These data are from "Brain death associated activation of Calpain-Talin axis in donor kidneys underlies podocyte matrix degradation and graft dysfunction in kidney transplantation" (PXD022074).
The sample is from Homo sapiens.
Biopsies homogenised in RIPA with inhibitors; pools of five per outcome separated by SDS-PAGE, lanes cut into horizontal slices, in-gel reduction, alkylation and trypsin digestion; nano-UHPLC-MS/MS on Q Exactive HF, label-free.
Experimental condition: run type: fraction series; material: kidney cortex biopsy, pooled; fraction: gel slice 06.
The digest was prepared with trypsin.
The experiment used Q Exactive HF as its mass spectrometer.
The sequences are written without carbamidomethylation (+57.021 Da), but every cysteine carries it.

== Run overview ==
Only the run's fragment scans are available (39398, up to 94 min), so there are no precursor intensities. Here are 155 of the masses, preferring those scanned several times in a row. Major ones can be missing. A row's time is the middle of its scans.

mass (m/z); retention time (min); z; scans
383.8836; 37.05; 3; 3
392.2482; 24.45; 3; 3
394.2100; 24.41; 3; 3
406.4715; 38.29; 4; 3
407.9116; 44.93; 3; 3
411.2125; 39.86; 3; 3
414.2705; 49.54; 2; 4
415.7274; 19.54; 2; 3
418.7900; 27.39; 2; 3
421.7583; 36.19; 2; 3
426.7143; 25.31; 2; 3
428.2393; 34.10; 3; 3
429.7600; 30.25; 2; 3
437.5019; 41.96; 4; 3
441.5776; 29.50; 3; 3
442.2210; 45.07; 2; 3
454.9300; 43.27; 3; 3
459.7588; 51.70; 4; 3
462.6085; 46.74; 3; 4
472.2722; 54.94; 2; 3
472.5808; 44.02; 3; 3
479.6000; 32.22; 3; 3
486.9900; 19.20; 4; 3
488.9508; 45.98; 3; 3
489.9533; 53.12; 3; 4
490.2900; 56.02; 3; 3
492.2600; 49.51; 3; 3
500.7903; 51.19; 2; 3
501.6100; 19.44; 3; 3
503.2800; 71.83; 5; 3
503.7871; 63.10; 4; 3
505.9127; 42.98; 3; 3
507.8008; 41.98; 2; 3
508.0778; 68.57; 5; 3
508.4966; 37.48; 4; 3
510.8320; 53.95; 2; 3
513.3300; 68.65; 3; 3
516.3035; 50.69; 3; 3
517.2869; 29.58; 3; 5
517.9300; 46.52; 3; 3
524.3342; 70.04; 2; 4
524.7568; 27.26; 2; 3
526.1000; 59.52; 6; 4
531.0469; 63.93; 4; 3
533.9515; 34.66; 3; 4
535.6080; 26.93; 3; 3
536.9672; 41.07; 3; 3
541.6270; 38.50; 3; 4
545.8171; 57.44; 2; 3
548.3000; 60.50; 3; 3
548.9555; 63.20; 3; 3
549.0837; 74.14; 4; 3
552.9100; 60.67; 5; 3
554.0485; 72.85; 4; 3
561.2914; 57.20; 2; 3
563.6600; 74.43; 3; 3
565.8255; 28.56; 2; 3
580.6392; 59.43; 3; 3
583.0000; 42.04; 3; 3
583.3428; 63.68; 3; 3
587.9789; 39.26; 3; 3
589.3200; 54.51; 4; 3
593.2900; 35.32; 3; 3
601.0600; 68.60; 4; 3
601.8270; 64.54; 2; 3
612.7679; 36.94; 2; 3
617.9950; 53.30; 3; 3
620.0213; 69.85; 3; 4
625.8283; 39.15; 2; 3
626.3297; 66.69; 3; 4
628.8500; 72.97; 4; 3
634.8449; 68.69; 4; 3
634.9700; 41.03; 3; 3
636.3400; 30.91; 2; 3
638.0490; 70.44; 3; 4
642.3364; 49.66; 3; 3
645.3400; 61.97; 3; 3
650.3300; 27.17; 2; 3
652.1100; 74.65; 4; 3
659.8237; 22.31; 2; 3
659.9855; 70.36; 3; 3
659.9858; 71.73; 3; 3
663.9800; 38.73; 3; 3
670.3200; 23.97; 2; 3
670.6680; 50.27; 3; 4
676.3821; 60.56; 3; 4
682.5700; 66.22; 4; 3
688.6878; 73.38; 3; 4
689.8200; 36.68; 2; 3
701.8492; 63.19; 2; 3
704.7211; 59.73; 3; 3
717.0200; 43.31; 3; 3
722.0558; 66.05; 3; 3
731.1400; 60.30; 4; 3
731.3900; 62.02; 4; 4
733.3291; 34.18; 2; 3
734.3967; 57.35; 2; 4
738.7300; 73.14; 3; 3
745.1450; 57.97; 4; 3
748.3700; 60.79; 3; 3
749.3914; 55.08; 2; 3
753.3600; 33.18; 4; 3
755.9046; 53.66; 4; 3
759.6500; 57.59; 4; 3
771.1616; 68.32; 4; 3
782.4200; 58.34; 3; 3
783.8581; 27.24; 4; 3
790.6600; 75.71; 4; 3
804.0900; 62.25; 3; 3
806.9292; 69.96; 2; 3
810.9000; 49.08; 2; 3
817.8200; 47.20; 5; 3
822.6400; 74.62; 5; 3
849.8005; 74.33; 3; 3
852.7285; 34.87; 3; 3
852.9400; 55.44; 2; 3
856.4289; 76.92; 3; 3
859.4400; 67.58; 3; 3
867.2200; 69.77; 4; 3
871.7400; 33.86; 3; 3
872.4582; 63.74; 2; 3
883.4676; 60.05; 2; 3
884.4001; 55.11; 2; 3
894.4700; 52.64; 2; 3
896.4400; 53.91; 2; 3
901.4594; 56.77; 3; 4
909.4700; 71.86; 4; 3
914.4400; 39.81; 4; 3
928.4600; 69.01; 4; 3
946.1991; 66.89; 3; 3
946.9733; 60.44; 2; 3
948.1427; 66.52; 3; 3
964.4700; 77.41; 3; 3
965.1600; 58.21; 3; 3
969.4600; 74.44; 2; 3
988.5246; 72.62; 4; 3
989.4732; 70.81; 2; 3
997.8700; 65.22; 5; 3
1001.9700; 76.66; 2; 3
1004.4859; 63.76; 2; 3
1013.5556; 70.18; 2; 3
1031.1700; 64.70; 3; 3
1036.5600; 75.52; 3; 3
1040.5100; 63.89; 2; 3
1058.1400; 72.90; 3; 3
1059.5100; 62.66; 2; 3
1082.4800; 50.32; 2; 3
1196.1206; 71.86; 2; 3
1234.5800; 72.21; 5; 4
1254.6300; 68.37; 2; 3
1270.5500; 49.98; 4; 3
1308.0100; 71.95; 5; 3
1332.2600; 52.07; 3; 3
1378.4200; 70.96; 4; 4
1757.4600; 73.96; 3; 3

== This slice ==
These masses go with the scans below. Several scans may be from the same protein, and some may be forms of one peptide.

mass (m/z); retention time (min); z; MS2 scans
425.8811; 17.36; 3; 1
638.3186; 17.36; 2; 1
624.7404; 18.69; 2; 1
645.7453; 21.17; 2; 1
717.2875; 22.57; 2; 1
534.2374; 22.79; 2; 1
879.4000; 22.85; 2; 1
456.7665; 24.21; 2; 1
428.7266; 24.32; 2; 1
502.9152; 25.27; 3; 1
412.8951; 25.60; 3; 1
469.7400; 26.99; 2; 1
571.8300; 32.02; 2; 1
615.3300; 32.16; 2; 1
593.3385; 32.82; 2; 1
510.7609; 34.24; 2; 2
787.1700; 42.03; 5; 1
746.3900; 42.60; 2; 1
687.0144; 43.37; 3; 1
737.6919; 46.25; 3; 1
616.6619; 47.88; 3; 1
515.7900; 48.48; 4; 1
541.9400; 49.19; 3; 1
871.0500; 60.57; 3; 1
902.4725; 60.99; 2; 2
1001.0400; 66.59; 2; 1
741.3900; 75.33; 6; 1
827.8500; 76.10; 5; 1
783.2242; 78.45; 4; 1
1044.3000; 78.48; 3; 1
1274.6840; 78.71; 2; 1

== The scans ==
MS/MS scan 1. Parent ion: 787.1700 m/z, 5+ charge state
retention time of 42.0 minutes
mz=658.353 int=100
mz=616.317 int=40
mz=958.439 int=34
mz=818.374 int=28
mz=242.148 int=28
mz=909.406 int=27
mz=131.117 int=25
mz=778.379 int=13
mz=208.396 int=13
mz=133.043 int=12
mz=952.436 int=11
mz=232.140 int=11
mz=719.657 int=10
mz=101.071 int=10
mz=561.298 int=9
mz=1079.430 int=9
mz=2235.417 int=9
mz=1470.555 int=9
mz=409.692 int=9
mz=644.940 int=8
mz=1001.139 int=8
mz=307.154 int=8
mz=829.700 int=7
Top hit: LQQEATEHATESEERFRGLEEGQAQAGQCPSLEGR selected as M+3 (45%)
Fragment matches: 101.071 -> immonium Q, 133.043 -> immonium C(cam), 232.140 -> y2, 242.148 -> b2, 409.692 -> y7²⁺, 561.298 -> y5, 658.353 -> y6, 818.374 -> y7, 952.436 -> b25³⁺

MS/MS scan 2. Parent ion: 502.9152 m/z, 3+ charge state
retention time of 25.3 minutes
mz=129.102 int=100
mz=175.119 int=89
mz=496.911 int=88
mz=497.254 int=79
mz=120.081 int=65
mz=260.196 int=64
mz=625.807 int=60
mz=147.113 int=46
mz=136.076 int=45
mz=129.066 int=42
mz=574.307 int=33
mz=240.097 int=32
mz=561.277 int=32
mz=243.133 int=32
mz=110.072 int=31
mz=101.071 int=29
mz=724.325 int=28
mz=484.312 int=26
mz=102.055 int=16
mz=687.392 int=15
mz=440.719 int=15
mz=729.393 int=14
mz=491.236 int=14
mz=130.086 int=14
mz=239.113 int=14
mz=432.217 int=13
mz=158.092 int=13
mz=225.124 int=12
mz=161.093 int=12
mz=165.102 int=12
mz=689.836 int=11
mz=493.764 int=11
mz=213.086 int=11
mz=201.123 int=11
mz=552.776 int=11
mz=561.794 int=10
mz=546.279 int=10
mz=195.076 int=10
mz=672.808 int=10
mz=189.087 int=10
Top hit: QQEQLRYEQER (99%)
Fragment matches: 101.071 -> a1, 102.055 -> immonium E, 136.076 -> immonium Y, 158.092 -> y1-NH3, 175.119 -> y1, 239.113 -> b2-H2O, 240.097 -> b2-NH3, 432.217 -> y3, 440.719 -> y6²⁺, 496.911 -> parent-H2O³⁺, 497.254 -> y7²⁺, 552.776 -> y8-NH3²⁺, 561.277 -> y8²⁺, 625.807 -> y9²⁺, 689.836 -> y10²⁺, 724.325 -> y5

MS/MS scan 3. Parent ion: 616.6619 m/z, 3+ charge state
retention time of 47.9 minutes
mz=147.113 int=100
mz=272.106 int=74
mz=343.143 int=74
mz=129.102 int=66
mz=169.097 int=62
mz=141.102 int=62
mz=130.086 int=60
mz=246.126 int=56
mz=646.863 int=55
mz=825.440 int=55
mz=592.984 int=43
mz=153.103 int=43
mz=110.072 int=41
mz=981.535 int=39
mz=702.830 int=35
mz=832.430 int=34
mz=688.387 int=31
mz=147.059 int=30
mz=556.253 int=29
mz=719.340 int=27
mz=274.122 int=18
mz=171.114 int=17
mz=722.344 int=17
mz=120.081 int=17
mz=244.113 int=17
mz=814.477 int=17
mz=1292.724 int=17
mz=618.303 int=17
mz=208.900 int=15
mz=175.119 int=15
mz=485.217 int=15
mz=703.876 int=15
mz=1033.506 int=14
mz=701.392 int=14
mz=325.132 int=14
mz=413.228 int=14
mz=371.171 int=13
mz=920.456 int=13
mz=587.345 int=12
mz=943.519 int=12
Top hit: not identified

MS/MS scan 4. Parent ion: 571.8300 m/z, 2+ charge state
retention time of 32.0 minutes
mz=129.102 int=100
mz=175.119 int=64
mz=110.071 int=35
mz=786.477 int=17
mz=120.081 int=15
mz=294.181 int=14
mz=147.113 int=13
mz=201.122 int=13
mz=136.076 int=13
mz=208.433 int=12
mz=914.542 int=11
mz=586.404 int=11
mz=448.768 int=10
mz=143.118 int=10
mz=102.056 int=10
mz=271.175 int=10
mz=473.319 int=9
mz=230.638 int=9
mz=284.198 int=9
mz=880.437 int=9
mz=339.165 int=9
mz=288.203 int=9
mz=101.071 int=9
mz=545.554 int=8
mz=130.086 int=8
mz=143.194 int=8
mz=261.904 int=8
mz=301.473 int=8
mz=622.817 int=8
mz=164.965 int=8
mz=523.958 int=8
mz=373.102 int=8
Top hit: EVQAEIGKLR (99%)
Fragment matches: 101.071 -> immonium Q, 102.056 -> a1, 175.119 -> y1, 201.122 -> a2, 271.175 -> y2-NH3, 288.203 -> y2, 339.165 -> b3-H2O, 448.768 -> y8-H2O²⁺, 473.319 -> y4, 586.404 -> y5, 786.477 -> y7, 914.542 -> y8

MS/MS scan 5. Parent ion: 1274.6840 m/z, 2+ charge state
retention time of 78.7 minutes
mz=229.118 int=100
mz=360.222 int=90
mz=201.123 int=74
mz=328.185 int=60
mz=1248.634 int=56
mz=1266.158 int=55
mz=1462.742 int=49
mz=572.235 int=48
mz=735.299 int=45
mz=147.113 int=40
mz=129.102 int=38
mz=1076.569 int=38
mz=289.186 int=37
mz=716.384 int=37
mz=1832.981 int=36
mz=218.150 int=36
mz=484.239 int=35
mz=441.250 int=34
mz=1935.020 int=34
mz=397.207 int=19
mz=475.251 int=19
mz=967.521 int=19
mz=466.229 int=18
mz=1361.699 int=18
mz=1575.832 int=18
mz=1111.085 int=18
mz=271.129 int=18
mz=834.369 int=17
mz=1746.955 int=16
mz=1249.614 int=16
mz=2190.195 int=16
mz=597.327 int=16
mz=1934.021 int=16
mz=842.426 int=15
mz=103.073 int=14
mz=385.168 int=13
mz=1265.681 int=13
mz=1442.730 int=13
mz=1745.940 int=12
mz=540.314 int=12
Top hit: DLVSSLTSGLLTIGDRFGGALDAAAK (99%)
Fragment matches: 129.102 -> y1-H2O, 147.113 -> y1, 201.123 -> a2, 218.150 -> y2, 229.118 -> b2, 289.186 -> y3, 328.185 -> b3, 360.222 -> y4, 397.207 -> b4-H2O, 475.251 -> y5, 484.239 -> b5-H2O, 597.327 -> b6-H2O, 716.384 -> b7, 842.426 -> b9-H2O, 967.521 -> y20²⁺, 1076.569 -> y11, 1111.085 -> y23²⁺, 1248.634 -> y13, 1265.681 -> parent-H2O²⁺, 1266.158 -> parent-NH3²⁺, 1361.699 -> y14, 1462.742 -> y15, 1575.832 -> y16, 1745.940 -> y18, 1746.955 -> y18+i, 1832.981 -> b18, 1934.021 -> y20, 1935.020 -> y20+i

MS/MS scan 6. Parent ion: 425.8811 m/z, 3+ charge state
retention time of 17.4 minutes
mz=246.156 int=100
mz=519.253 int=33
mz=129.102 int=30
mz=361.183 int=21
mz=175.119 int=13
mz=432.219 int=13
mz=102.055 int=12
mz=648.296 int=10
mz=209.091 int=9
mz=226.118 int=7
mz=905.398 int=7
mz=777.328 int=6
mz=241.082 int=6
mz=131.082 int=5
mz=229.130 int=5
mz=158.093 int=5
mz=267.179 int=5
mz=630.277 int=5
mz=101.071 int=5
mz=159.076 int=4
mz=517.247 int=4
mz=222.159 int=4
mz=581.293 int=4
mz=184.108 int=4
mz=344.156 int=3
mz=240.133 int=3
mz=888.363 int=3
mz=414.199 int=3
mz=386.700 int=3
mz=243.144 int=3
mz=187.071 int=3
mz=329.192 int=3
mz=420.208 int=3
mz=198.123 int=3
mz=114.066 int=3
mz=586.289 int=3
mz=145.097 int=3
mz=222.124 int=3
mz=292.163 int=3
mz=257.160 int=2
Top hit: NKKQEESADAR (99%)
Fragment matches: 101.071 -> immonium Q, 102.055 -> immonium E, 131.082 -> internal-SA-CO, 158.093 -> y1-NH3, 159.076 -> internal-SA, 175.119 -> y1, 187.071 -> internal-AD, 226.118 -> b2-NH3, 229.130 -> y2-NH3, 243.144 -> b2, 246.156 -> y2, 257.160 -> internal-KQ, 344.156 -> y3-NH3, 361.183 -> y3, 414.199 -> b7-NH3²⁺, 420.208 -> parent-NH3³⁺, 432.219 -> y4, 517.247 -> y9²⁺, 519.253 -> y5, 581.293 -> y10²⁺, 630.277 -> y6-H2O, 648.296 -> y6, 777.328 -> y7, 888.363 -> y8-NH3, 905.398 -> y8

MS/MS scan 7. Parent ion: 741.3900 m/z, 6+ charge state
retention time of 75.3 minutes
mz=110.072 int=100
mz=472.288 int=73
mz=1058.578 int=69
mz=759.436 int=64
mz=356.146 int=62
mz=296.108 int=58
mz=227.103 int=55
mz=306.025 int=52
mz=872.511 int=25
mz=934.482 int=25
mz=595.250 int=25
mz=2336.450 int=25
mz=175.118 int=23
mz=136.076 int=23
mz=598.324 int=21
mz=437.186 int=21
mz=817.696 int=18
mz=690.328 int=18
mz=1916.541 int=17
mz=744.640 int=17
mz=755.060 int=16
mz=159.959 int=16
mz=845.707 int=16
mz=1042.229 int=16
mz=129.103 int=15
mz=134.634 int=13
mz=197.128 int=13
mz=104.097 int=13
Top hit: TGLCYLPEELAALQKLEHLSVSHNNLTTLHGELSSLPSLR selected as M+2 (20%) or TGLCYLPEELAALQKLEHLSVSHNN(deam)LTTLHGELSSLPSLR selected as M+1 (20%) or TGLCYLPEELAALQKLEHLSVSHN(deam)NLTTLHGELSSLPSLR selected as M+1 (15%)
Deamidation and a 13C precursor both add about 1 Da.
Fragment matches (best match): 110.072 -> immonium H, 136.076 -> immonium Y, 175.118 -> y1, 227.103 -> internal-PE, 356.146 -> internal-PEE, 437.186 -> internal-LCY, 472.288 -> y4, 595.250 -> b5, 598.324 -> y11²⁺, 690.328 -> b6-H2O, 759.436 -> y7, 872.511 -> y8, 1058.578 -> y10

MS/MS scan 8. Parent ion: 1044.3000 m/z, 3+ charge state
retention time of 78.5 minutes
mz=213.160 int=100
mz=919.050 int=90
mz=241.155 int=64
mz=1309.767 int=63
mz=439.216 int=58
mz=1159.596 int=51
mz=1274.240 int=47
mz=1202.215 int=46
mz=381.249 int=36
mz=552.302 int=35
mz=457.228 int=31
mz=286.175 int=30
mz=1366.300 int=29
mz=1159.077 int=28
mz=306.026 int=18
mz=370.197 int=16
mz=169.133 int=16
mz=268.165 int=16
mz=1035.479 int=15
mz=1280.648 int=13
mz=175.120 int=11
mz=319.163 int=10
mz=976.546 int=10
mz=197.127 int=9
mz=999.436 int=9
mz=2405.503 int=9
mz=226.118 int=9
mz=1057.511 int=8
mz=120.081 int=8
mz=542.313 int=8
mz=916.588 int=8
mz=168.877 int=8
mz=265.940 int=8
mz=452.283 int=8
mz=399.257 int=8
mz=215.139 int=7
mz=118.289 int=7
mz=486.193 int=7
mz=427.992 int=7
Top hit: ALTLIAGSPLKIDLRPVLGEGVPILASFLR selected as M+1 (60%)
Fragment matches: 120.081 -> immonium F, 175.120 -> y1, 268.165 -> b3-H2O, 286.175 -> b3, 381.249 -> b4-H2O, 399.257 -> b4, 919.050 -> y17²⁺, 976.546 -> y18²⁺, 1202.215 -> y22²⁺, 1274.240 -> y24²⁺, 1309.767 -> y25²⁺, 1366.300 -> y26²⁺

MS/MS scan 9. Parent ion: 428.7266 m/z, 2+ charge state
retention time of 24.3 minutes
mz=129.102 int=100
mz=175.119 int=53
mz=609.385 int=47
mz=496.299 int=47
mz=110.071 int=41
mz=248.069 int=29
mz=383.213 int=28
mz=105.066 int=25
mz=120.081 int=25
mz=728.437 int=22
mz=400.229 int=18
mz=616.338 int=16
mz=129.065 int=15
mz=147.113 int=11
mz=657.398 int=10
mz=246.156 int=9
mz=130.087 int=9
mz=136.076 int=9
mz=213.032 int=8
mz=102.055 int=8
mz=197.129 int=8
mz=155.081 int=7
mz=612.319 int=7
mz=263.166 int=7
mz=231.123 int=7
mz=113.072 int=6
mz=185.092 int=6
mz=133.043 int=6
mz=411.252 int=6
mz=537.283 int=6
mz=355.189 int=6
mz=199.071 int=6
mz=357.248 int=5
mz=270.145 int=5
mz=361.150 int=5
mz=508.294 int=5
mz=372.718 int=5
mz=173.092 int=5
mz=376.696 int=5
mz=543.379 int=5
Top hit: SCLLHAR (99%)
Fragment matches: 110.071 -> immonium H, 133.043 -> immonium C(cam), 175.119 -> y1, 246.156 -> y2, 248.069 -> b2, 361.150 -> b3, 376.696 -> y6-NH3²⁺, 383.213 -> y3, 496.299 -> y4, 609.385 -> y5

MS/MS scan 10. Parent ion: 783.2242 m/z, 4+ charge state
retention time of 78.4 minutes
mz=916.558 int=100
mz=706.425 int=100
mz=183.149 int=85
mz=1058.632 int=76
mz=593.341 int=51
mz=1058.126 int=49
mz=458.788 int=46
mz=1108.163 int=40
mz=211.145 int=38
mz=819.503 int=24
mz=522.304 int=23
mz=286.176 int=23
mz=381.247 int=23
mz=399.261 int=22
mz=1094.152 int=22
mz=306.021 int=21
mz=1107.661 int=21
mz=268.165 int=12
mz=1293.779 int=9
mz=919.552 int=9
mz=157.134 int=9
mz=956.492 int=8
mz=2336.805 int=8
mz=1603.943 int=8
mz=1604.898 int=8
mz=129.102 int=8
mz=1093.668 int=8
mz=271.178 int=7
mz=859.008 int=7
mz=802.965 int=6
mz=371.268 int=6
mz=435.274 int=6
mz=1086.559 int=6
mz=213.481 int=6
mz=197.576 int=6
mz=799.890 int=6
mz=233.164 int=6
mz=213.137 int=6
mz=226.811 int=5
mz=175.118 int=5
Top hit: ALTLIAGSPLKIDLRPVLGEGVPILASFLR (90%)
Fragment matches: 157.134 -> a2, 175.118 -> y1, 183.149 -> internal-PL-CO, 211.145 -> internal-PL, 268.165 -> b3-H2O, 271.178 -> y2-NH3, 286.176 -> b3, 371.268 -> a4, 381.247 -> b4-H2O, 399.261 -> b4, 435.274 -> y3, 458.788 -> y8²⁺, 522.304 -> y4, 593.341 -> y5, 706.425 -> y6, 819.503 -> y7, 916.558 -> y8, 919.552 -> b10-H2O, 1058.126 -> b21²⁺, 1058.632 -> b21²⁺+i, 1107.661 -> b22²⁺, 1108.163 -> b22²⁺+i, 1293.779 -> b13

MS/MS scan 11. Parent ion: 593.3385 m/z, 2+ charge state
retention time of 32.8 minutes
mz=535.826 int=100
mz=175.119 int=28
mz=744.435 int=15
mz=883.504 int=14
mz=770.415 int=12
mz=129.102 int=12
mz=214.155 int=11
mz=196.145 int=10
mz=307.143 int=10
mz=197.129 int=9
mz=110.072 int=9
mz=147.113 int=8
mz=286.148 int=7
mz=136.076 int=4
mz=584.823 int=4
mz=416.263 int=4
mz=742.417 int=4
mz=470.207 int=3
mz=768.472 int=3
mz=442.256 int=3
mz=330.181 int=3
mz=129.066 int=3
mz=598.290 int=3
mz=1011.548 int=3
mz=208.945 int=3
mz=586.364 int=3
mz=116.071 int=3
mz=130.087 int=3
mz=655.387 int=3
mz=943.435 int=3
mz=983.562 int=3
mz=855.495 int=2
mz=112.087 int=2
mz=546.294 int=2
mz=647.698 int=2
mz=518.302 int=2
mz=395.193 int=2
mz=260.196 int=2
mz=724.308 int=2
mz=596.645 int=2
Top hit: DGLRGTAVLQR (99%)
Fragment matches: 112.087 -> immonium R-NH3, 175.119 -> y1, 286.148 -> y2-NH3, 416.263 -> y3, 442.256 -> b9²⁺, 535.826 -> y10²⁺, 584.823 -> parent-NH3²⁺, 586.364 -> y5, 742.417 -> a8, 744.435 -> y7, 770.415 -> b8, 883.504 -> b9, 983.562 -> a10, 1011.548 -> b10

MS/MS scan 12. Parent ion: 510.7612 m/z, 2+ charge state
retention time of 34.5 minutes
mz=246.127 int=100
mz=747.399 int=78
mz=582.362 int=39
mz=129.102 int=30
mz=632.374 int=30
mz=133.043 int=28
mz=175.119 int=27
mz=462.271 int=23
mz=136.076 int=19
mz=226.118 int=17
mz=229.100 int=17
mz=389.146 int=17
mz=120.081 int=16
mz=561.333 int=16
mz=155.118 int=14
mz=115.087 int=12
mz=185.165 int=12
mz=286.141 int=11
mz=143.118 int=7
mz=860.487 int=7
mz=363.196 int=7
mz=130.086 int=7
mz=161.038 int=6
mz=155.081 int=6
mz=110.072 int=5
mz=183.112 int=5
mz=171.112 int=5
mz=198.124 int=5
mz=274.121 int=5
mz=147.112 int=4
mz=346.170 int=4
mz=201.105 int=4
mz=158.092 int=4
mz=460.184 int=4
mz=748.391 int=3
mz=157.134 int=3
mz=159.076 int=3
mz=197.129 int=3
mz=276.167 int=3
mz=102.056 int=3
Top hit: CLDAVVSTR (99%)
Fragment matches: 133.043 -> a1, 143.118 -> internal-AV-CO, 158.092 -> y1-NH3, 171.112 -> internal-AV, 175.119 -> y1, 246.127 -> a2, 274.121 -> b2, 276.167 -> y2, 286.141 -> internal-DAV, 346.170 -> y3-NH3, 363.196 -> y3, 389.146 -> b3, 460.184 -> b4, 462.271 -> y4, 561.333 -> y5, 632.374 -> y6, 747.399 -> y7, 860.487 -> y8

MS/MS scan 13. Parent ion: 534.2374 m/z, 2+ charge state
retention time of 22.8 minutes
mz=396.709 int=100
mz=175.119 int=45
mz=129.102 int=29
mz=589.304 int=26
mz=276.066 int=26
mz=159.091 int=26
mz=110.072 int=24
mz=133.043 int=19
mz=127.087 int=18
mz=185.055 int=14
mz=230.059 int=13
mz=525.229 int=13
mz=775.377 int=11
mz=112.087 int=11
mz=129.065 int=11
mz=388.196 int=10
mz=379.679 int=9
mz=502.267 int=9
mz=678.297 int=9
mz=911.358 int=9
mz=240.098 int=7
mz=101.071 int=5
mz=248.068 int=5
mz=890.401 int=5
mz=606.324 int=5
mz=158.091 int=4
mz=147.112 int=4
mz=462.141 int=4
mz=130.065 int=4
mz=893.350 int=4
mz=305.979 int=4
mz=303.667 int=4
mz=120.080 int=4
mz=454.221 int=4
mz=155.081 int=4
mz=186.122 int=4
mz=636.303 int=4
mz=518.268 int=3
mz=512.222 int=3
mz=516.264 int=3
Top hit: CDWSSTRR (95%)
Fragment matches: 112.087 -> immonium R-NH3, 133.043 -> a1, 158.091 -> y1-NH3, 159.091 -> immonium W, 175.119 -> y1, 248.068 -> a2, 276.066 -> b2, 303.667 -> y5²⁺, 388.196 -> y6-NH3²⁺, 396.709 -> y6²⁺, 454.221 -> y7²⁺, 462.141 -> b3, 502.267 -> y4-NH3, 525.229 -> parent-H2O²⁺, 589.304 -> y5-NH3, 606.324 -> y5, 775.377 -> y6-NH3, 890.401 -> y7-NH3, 893.350 -> b7

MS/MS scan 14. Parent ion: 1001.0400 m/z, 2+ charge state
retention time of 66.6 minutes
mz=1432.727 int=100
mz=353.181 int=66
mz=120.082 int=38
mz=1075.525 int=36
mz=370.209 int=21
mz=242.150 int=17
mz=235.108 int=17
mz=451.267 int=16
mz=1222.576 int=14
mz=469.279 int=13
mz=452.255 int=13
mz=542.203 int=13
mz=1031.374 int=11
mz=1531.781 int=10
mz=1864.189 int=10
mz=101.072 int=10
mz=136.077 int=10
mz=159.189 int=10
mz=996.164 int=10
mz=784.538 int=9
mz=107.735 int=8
Top hit: unidentified

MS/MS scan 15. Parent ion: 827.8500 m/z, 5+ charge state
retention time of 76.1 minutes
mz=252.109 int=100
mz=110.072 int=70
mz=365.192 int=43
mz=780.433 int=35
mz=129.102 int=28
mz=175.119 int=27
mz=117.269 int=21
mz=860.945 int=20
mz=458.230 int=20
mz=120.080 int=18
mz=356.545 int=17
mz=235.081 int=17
Top hit: NHLVTLPEAIHFLTEIEVLDVRENPNLVM(ox)PPKPADR selected as M+2 (45%)
Fragment matches: 110.072 -> immonium H, 120.080 -> immonium F, 175.119 -> y1, 235.081 -> b2-NH3, 252.109 -> b2, 365.192 -> b3, 458.230 -> y4, 780.433 -> y7

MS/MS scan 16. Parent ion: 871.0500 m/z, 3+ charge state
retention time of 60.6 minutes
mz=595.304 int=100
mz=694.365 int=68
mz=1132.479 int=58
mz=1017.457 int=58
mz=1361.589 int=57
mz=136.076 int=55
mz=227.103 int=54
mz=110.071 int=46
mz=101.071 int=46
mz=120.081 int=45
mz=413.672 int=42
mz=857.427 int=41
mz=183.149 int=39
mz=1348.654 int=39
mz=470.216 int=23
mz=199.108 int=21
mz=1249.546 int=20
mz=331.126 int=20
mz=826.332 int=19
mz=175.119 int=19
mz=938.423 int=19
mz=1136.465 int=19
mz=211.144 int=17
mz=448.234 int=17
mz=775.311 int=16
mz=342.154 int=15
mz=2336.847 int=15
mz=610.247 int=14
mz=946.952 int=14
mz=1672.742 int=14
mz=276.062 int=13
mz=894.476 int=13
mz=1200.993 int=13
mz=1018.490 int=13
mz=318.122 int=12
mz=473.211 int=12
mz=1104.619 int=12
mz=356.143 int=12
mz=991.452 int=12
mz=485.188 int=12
Top hit: LPEEEFGHFYTQDCYVFLCR selected as M+1 (70%) or LPEEEFGHFYTQ(deam)DCYVFLCR (10%)
Deamidation and a 13C precursor both add about 1 Da.
Fragment matches (best match): 101.071 -> immonium Q, 110.071 -> immonium H, 120.081 -> immonium F, 136.076 -> immonium Y, 175.119 -> y1, 183.149 -> a2, 199.108 -> internal-PE-CO, 211.144 -> b2, 227.103 -> internal-PE, 276.062 -> internal-DC, 318.122 -> y2-NH3, 342.154 -> internal-FGH, 356.143 -> internal-PEE, 448.234 -> y3, 470.216 -> b8²⁺, 485.188 -> internal-PEEE, 595.304 -> y4, 694.365 -> y5, 857.427 -> y6, 1017.457 -> y7, 1132.479 -> y8, 1249.546 -> b10, 1361.589 -> y10

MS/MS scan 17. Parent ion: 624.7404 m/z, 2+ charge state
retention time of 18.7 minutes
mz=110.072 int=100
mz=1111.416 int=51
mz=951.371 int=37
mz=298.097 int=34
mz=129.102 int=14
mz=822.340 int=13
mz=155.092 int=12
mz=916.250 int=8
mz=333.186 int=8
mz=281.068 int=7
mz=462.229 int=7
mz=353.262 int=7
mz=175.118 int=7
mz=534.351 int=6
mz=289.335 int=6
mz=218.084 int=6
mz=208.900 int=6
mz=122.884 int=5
Top hit: HCECAEEGTR (99%)
Fragment matches: 110.072 -> immonium H, 175.118 -> y1, 298.097 -> b2, 333.186 -> y3, 462.229 -> y4, 822.340 -> y7, 951.371 -> y8, 1111.416 -> y9

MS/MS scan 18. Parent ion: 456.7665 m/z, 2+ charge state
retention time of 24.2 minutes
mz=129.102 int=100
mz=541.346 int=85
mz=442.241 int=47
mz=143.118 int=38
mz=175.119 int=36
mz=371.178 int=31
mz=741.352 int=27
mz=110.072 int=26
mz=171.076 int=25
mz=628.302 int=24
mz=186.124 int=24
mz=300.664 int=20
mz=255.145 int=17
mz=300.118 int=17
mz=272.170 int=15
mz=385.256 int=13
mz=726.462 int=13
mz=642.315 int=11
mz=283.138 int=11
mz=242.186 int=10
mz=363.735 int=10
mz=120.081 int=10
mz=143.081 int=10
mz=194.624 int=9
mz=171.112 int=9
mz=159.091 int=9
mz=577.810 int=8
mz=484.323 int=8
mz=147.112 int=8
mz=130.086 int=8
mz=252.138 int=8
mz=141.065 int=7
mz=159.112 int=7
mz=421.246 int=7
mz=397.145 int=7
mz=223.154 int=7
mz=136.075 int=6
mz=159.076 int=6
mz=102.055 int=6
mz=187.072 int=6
Top hit: ADGKGVLPR (99%)
Fragment matches: 159.076 -> a2, 175.119 -> y1, 187.072 -> b2, 255.145 -> y2-NH3, 272.170 -> y2, 363.735 -> y7²⁺, 385.256 -> y3, 421.246 -> y8²⁺, 484.323 -> y4, 541.346 -> y5, 726.462 -> y7

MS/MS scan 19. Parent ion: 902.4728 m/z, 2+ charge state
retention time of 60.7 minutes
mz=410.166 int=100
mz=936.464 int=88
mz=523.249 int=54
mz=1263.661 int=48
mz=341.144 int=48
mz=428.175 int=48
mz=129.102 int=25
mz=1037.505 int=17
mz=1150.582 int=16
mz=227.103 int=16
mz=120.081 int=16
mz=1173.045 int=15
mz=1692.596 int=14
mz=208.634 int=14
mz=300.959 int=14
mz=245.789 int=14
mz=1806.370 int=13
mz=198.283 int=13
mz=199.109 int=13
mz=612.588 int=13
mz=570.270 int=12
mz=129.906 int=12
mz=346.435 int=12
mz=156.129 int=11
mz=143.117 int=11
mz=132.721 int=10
Top hit: (+26)-EANSIIITPGYGLCAAK (40%)
Fragment matches: 129.102 -> y1-H2O, 199.109 -> a2, 227.103 -> b2, 341.144 -> b3, 410.166 -> b4-H2O, 428.175 -> b4, 523.249 -> b5-H2O, 936.464 -> y9, 1037.505 -> y10, 1150.582 -> y11, 1263.661 -> y12

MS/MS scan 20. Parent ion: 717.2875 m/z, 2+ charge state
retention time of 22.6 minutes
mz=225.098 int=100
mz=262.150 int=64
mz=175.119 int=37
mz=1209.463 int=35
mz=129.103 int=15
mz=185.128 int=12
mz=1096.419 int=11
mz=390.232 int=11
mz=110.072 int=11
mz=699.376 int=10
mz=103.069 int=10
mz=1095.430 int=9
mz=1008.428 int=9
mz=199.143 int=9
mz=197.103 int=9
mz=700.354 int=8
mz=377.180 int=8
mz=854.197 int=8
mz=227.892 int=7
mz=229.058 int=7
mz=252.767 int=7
Top hit: SHNSWENSDDSR (90%)
Fragment matches: 110.072 -> immonium H, 175.119 -> y1, 197.103 -> a2, 225.098 -> b2, 262.150 -> y2, 377.180 -> y3, 1095.430 -> y9, 1209.463 -> y10

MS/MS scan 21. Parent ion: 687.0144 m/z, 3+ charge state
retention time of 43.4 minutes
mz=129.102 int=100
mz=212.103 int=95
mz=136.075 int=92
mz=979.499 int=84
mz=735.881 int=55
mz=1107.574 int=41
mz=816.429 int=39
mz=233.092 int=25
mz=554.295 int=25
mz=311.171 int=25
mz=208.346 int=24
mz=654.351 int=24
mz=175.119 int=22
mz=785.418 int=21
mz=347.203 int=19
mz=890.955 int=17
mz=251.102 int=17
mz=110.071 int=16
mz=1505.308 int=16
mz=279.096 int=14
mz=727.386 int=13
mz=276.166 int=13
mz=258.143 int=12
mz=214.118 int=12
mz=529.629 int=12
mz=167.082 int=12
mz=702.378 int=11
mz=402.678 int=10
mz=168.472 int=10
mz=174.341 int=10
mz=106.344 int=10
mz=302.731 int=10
Top hit: YDPNVYSIKYNNQLATR (99%)
Fragment matches: 136.075 -> immonium Y, 175.119 -> y1, 212.103 -> internal-PN, 214.118 -> internal-NV, 251.102 -> a2, 276.166 -> y2, 279.096 -> b2, 311.171 -> internal-PNV, 347.203 -> y3, 554.295 -> y9²⁺, 654.351 -> y11²⁺, 702.378 -> y6, 727.386 -> y12-NH3²⁺, 735.881 -> y12²⁺, 785.418 -> y13²⁺, 816.429 -> y7, 890.955 -> y15²⁺, 979.499 -> y8, 1107.574 -> y9

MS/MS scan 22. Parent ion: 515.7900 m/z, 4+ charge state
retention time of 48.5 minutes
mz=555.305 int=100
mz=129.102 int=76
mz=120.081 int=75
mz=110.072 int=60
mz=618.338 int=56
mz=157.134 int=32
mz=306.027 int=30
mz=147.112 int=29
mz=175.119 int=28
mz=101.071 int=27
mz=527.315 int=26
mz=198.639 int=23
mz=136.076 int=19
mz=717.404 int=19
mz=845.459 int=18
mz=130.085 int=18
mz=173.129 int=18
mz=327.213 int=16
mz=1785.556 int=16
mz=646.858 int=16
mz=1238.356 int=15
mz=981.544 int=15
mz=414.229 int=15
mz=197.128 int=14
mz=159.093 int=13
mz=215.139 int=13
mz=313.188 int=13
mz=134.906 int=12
Top hit: VRAPMVNPTLGVHEADLLK (90%)
Fragment matches: 110.072 -> immonium H, 120.081 -> b2-NH3²⁺, 129.102 -> y1-H2O, 130.085 -> y1-NH3, 147.112 -> y1, 197.128 -> internal-TL-H2O, 215.139 -> internal-TL, 327.213 -> b3, 555.305 -> b5, 618.338 -> b12²⁺, 646.858 -> y12²⁺, 981.544 -> y9

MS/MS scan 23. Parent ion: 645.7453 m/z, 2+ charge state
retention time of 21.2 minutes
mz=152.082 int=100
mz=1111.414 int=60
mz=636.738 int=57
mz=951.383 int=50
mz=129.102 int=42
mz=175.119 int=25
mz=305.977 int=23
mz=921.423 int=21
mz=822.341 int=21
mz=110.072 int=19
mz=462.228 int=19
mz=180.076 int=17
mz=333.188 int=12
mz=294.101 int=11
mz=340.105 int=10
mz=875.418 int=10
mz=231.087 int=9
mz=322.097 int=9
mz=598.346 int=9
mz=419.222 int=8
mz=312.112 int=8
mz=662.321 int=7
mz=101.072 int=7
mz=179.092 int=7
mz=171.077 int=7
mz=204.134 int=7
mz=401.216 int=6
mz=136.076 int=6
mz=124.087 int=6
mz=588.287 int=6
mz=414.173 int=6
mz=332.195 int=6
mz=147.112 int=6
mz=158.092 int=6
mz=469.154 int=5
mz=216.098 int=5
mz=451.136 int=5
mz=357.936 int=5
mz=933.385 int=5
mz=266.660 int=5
Against scan 17, the neutral mass is about 42.01 Da heavier. Recurring here: scan 17's y1, y3, y4, y7, y8 and y9. Shifted by that mass: that scan's b2 to 340.105.
Top hit: (ac)-HCECAEEGTR (90%)
Fragment matches: 110.072 -> immonium H, 152.082 -> a1, 158.092 -> y1-NH3, 175.119 -> y1, 180.076 -> b1, 312.112 -> a2, 322.097 -> b2-H2O, 333.188 -> y3, 340.105 -> b2, 451.136 -> b3-H2O, 462.228 -> y4, 469.154 -> b3, 636.738 -> parent-H2O²⁺, 822.341 -> y7, 951.383 -> y8, 1111.414 -> y9

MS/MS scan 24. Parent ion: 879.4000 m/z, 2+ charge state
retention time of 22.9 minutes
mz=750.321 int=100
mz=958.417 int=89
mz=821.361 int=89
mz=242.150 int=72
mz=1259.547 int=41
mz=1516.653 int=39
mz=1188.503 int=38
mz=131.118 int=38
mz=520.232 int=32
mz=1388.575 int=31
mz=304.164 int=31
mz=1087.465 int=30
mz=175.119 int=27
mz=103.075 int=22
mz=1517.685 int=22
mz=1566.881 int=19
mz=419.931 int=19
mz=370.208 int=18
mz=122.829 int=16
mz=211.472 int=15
Top hit: LQQEATEHATESEER (99%)
Fragment matches: 175.119 -> y1, 242.150 -> b2, 304.164 -> y2, 370.208 -> b3, 520.232 -> y4, 750.321 -> y6, 821.361 -> y7, 958.417 -> y8, 1087.465 -> y9, 1188.503 -> y10, 1259.547 -> y11, 1388.575 -> y12, 1516.653 -> y13

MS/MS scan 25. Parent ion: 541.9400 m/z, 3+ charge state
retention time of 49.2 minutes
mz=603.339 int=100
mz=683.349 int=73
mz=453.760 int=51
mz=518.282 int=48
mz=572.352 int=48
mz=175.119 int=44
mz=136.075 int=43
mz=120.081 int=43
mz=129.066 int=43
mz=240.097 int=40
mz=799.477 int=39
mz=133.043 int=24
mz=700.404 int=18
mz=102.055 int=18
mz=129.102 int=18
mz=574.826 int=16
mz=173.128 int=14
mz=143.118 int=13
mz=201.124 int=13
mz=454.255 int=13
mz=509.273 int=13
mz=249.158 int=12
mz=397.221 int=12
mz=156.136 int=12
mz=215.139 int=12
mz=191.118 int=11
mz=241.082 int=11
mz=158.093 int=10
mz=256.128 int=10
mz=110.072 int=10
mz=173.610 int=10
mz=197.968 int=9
Top hit: EQCGLELSIDRFR selected as M+1 (99%)
Fragment matches: 102.055 -> a1, 120.081 -> immonium F, 133.043 -> immonium C(cam), 158.093 -> y1-NH3, 173.128 -> internal-LS-CO, 175.119 -> y1, 201.124 -> internal-LS, 240.097 -> b2-H2O, 241.082 -> b2-NH3, 397.221 -> y6²⁺, 453.760 -> y7²⁺, 509.273 -> y8-H2O²⁺, 518.282 -> y8²⁺, 574.826 -> y9²⁺, 603.339 -> y10²⁺, 683.349 -> y11²⁺

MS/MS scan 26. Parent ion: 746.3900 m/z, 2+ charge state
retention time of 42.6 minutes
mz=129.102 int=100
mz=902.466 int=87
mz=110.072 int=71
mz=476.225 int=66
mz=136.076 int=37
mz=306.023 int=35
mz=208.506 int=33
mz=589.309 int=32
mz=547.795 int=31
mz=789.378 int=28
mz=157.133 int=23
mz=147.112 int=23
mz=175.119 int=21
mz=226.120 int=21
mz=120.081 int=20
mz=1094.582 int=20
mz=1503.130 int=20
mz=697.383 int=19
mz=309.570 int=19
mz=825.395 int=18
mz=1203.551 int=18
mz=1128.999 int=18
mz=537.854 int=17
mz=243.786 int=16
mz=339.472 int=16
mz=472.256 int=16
Top hit: unknown

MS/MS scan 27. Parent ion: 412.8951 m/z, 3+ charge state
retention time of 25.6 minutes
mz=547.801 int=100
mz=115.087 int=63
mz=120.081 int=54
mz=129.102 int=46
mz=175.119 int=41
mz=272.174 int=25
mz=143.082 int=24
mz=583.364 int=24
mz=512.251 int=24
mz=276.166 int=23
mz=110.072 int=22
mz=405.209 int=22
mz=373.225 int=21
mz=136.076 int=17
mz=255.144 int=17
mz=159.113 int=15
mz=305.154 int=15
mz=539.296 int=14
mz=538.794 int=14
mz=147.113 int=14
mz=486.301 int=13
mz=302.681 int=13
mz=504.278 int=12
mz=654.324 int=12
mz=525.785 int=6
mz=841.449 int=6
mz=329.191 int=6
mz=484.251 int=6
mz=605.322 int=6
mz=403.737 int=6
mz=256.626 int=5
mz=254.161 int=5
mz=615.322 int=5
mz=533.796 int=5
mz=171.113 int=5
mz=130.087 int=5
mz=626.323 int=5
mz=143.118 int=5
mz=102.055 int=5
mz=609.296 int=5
Top hit: AAPREEPLTPR (99%)
Fragment matches: 102.055 -> immonium E, 115.087 -> a2, 143.082 -> b2, 175.119 -> y1, 254.161 -> y2-H2O, 255.144 -> y2-NH3, 272.174 -> y2, 373.225 -> y3, 486.301 -> y4, 512.251 -> internal-PREE, 538.794 -> y9-H2O²⁺, 539.296 -> y9-NH3²⁺, 547.801 -> y9²⁺, 583.364 -> y5, 654.324 -> b6, 841.449 -> y7

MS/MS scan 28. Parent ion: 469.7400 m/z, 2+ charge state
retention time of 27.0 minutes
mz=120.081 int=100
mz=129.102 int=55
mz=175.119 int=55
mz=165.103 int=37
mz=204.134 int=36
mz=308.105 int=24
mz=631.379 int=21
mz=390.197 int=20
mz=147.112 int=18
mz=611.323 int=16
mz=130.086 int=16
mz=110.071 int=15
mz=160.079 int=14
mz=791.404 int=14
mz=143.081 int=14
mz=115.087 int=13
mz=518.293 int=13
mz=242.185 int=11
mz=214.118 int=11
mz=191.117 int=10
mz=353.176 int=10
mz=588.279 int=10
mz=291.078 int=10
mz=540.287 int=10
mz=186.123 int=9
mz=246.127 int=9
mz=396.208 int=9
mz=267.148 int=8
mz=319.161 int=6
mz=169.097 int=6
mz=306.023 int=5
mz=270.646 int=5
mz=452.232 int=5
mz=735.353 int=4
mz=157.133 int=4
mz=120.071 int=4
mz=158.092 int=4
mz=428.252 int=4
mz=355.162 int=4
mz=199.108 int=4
Top hit: FCLKADGK (99%)
Fragment matches: 120.081 -> immonium F, 129.102 -> y1-H2O, 130.086 -> y1-NH3, 147.112 -> y1, 186.123 -> y2-H2O, 204.134 -> y2, 242.185 -> internal-LK, 308.105 -> b2, 319.161 -> y3, 390.197 -> y4, 396.208 -> y7²⁺, 428.252 -> internal-LKAD, 518.293 -> y5, 631.379 -> y6, 735.353 -> b6, 791.404 -> y7

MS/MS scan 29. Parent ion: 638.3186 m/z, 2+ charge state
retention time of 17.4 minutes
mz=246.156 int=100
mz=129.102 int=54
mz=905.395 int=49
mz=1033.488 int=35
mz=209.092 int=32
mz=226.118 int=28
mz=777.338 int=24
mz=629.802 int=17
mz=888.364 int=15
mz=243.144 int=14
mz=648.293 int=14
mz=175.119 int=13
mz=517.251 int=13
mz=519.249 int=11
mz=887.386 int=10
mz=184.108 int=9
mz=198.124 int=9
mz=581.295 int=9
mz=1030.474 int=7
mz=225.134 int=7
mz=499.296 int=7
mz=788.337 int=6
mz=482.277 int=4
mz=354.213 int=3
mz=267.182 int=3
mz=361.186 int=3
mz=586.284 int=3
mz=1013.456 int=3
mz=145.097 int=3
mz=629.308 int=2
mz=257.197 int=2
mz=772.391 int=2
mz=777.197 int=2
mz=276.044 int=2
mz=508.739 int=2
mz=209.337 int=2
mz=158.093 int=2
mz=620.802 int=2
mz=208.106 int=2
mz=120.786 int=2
The same neutral mass as scan 6, in a different charge state and at about the same time. The peaks in common include that scan's y2, y3, y5, y6, y7, y8, y9²⁺ and y10²⁺.
Top hit: NKKQEESADAR (99%)
Fragment matches: 158.093 -> y1-NH3, 175.119 -> y1, 225.134 -> b2-H2O, 226.118 -> b2-NH3, 243.144 -> b2, 246.156 -> y2, 257.197 -> internal-KK, 354.213 -> b3-NH3, 361.186 -> y3, 482.277 -> b4-NH3, 499.296 -> b4, 508.739 -> y9-NH3²⁺, 517.251 -> y9²⁺, 519.249 -> y5, 581.295 -> y10²⁺, 629.308 -> parent-H2O²⁺, 629.802 -> parent-NH3²⁺, 648.293 -> y6, 777.338 -> y7, 887.386 -> y8-H2O, 888.364 -> y8-NH3, 905.395 -> y8, 1013.456 -> b9-NH3, 1030.474 -> b9, 1033.488 -> y9

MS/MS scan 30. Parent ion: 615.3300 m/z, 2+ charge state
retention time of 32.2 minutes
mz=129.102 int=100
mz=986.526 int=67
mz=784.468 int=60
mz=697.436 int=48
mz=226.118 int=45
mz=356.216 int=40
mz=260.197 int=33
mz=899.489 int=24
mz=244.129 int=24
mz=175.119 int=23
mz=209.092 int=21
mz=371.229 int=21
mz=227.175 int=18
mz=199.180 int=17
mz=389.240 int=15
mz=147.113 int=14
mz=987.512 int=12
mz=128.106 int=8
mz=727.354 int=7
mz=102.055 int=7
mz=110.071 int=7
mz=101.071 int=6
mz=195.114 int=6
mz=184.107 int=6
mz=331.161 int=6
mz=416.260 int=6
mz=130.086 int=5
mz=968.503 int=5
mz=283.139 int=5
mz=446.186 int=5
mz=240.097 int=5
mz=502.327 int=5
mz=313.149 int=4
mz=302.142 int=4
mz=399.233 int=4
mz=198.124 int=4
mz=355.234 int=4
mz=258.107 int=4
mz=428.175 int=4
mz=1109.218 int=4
Top hit: DKSDSPAIQLR (99%)
Fragment matches: 101.071 -> immonium Q, 175.119 -> y1, 226.118 -> b2-H2O, 244.129 -> b2, 258.107 -> b5-H2O²⁺, 313.149 -> b3-H2O, 331.161 -> b3, 355.234 -> internal-IQL, 399.233 -> y3-NH3, 416.260 -> y3, 428.175 -> b4-H2O, 446.186 -> b4, 697.436 -> y6, 784.468 -> y7, 899.489 -> y8, 968.503 -> y9-H2O, 986.526 -> y9

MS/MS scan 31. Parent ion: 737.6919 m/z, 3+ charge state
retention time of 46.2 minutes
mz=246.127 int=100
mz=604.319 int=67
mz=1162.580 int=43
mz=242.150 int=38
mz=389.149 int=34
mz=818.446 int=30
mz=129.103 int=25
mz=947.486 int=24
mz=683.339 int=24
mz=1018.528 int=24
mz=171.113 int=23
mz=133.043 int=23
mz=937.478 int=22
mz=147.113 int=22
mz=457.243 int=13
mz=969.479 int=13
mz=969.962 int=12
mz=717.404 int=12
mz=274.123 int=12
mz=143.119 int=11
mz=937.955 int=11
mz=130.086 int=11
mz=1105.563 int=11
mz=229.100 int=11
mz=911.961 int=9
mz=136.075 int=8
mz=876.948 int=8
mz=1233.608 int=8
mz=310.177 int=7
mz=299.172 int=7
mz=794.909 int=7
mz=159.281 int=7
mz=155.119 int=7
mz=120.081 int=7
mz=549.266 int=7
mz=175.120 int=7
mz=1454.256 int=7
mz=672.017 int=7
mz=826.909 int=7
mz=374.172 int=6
Top hit: CLDAVVSTRHEM(ox)LPEFYK (90%)
Fragment matches: 120.081 -> immonium F, 129.103 -> y1-H2O, 130.086 -> y1-NH3, 133.043 -> a1, 136.075 -> immonium Y, 147.113 -> y1, 246.127 -> a2, 274.123 -> b2, 310.177 -> y2, 374.172 -> internal-PEF, 389.149 -> b3, 457.243 -> y3, 683.339 -> y5, 794.909 -> y13-CH4SO²⁺, 826.909 -> y13²⁺, 911.961 -> y15²⁺, 937.478 -> y16-CH4SO²⁺, 969.479 -> y16²⁺

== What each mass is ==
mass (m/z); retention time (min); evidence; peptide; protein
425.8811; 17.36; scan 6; NKKQEESADAR; FLII
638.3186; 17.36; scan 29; NKKQEESADAR; FLII
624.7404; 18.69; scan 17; HCECAEEGTR; CAND1
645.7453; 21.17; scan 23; (ac)-HCECAEEGTR; CAND1
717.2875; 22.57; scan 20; SHNSWENSDDSR; EML4
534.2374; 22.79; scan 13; CDWSSTRR; ITGAV
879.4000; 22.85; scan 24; LQQEATEHATESEER; EMILIN1
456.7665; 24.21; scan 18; ADGKGVLPR; ITGAV
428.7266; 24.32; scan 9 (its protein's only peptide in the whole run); SCLLHAR; WDR72 (rests on one peptide)
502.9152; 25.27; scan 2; QQEQLRYEQER; SAFB2
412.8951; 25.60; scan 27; AAPREEPLTPR; INPPL1
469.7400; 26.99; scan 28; FCLKADGK; ITGAV
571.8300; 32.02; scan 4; EVQAEIGKLR; RNF40
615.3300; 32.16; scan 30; DKSDSPAIQLR; SIN3A
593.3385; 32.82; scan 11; DGLRGTAVLQR; PLXNB2
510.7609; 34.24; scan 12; CLDAVVSTR; CAND1
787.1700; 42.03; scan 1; LQQEATEHATESEERFRGLEEGQAQAGQCPSLEGR selected as M+3 (only a guess); EMILIN1, if the peptide is right
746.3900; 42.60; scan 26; unlabelled; -
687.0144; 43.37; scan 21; YDPNVYSIKYNNQLATR; ITGAV
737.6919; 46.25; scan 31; CLDAVVSTRHEM(ox)LPEFYK; CAND1
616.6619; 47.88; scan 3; unlabelled; -
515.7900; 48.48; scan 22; VRAPMVNPTLGVHEADLLK; NNT
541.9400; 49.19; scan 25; EQCGLELSIDRFR selected as M+1; USP47
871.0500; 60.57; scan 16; LPEEEFGHFYTQDCYVFLCR selected as M+1 (uncertain); FLII
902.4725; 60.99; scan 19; (+26)-EANSIIITPGYGLCAAK (only a guess); NNT, if the peptide is right
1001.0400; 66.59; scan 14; unlabelled; -
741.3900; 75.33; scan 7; TGLCYLPEELAALQKLEHLSVSHNNLTTLHGELSSLPSLR selected as M+2 (only a guess); FLII, if the peptide is right
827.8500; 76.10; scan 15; NHLVTLPEAIHFLTEIEVLDVRENPNLVM(ox)PPKPADR selected as M+2 (only a guess); FLII, if the peptide is right
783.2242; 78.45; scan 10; ALTLIAGSPLKIDLRPVLGEGVPILASFLR; CAND1
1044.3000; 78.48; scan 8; ALTLIAGSPLKIDLRPVLGEGVPILASFLR selected as M+1 (uncertain); CAND1, if the peptide is right
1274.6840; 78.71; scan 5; DLVSSLTSGLLTIGDRFGGALDAAAK; ACLY

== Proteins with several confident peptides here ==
- Scans 6, 16 and 29: 2 peptides of Protein flightless-1 homolog (FLII, Q13045). These scans cover residues 457-467 and 920-939 of its 1269 residues. Scans 7 and 15 may belong here too.
- Scans 10, 12, 17, 23 and 31: 4 peptides of Cullin-associated NEDD8-dissociated protein 1 (CAND1, Q86VP6). These scans cover residues 356-373, 631-660 and 939-948 of its 1230 residues. Scan 8 may belong here too.
- Scans 13, 18, 21 and 28: 4 peptides of Integrin alpha-V (ITGAV, P06756). These scans cover residues 89-96, 225-241 and 507-519 of its 1048 residues.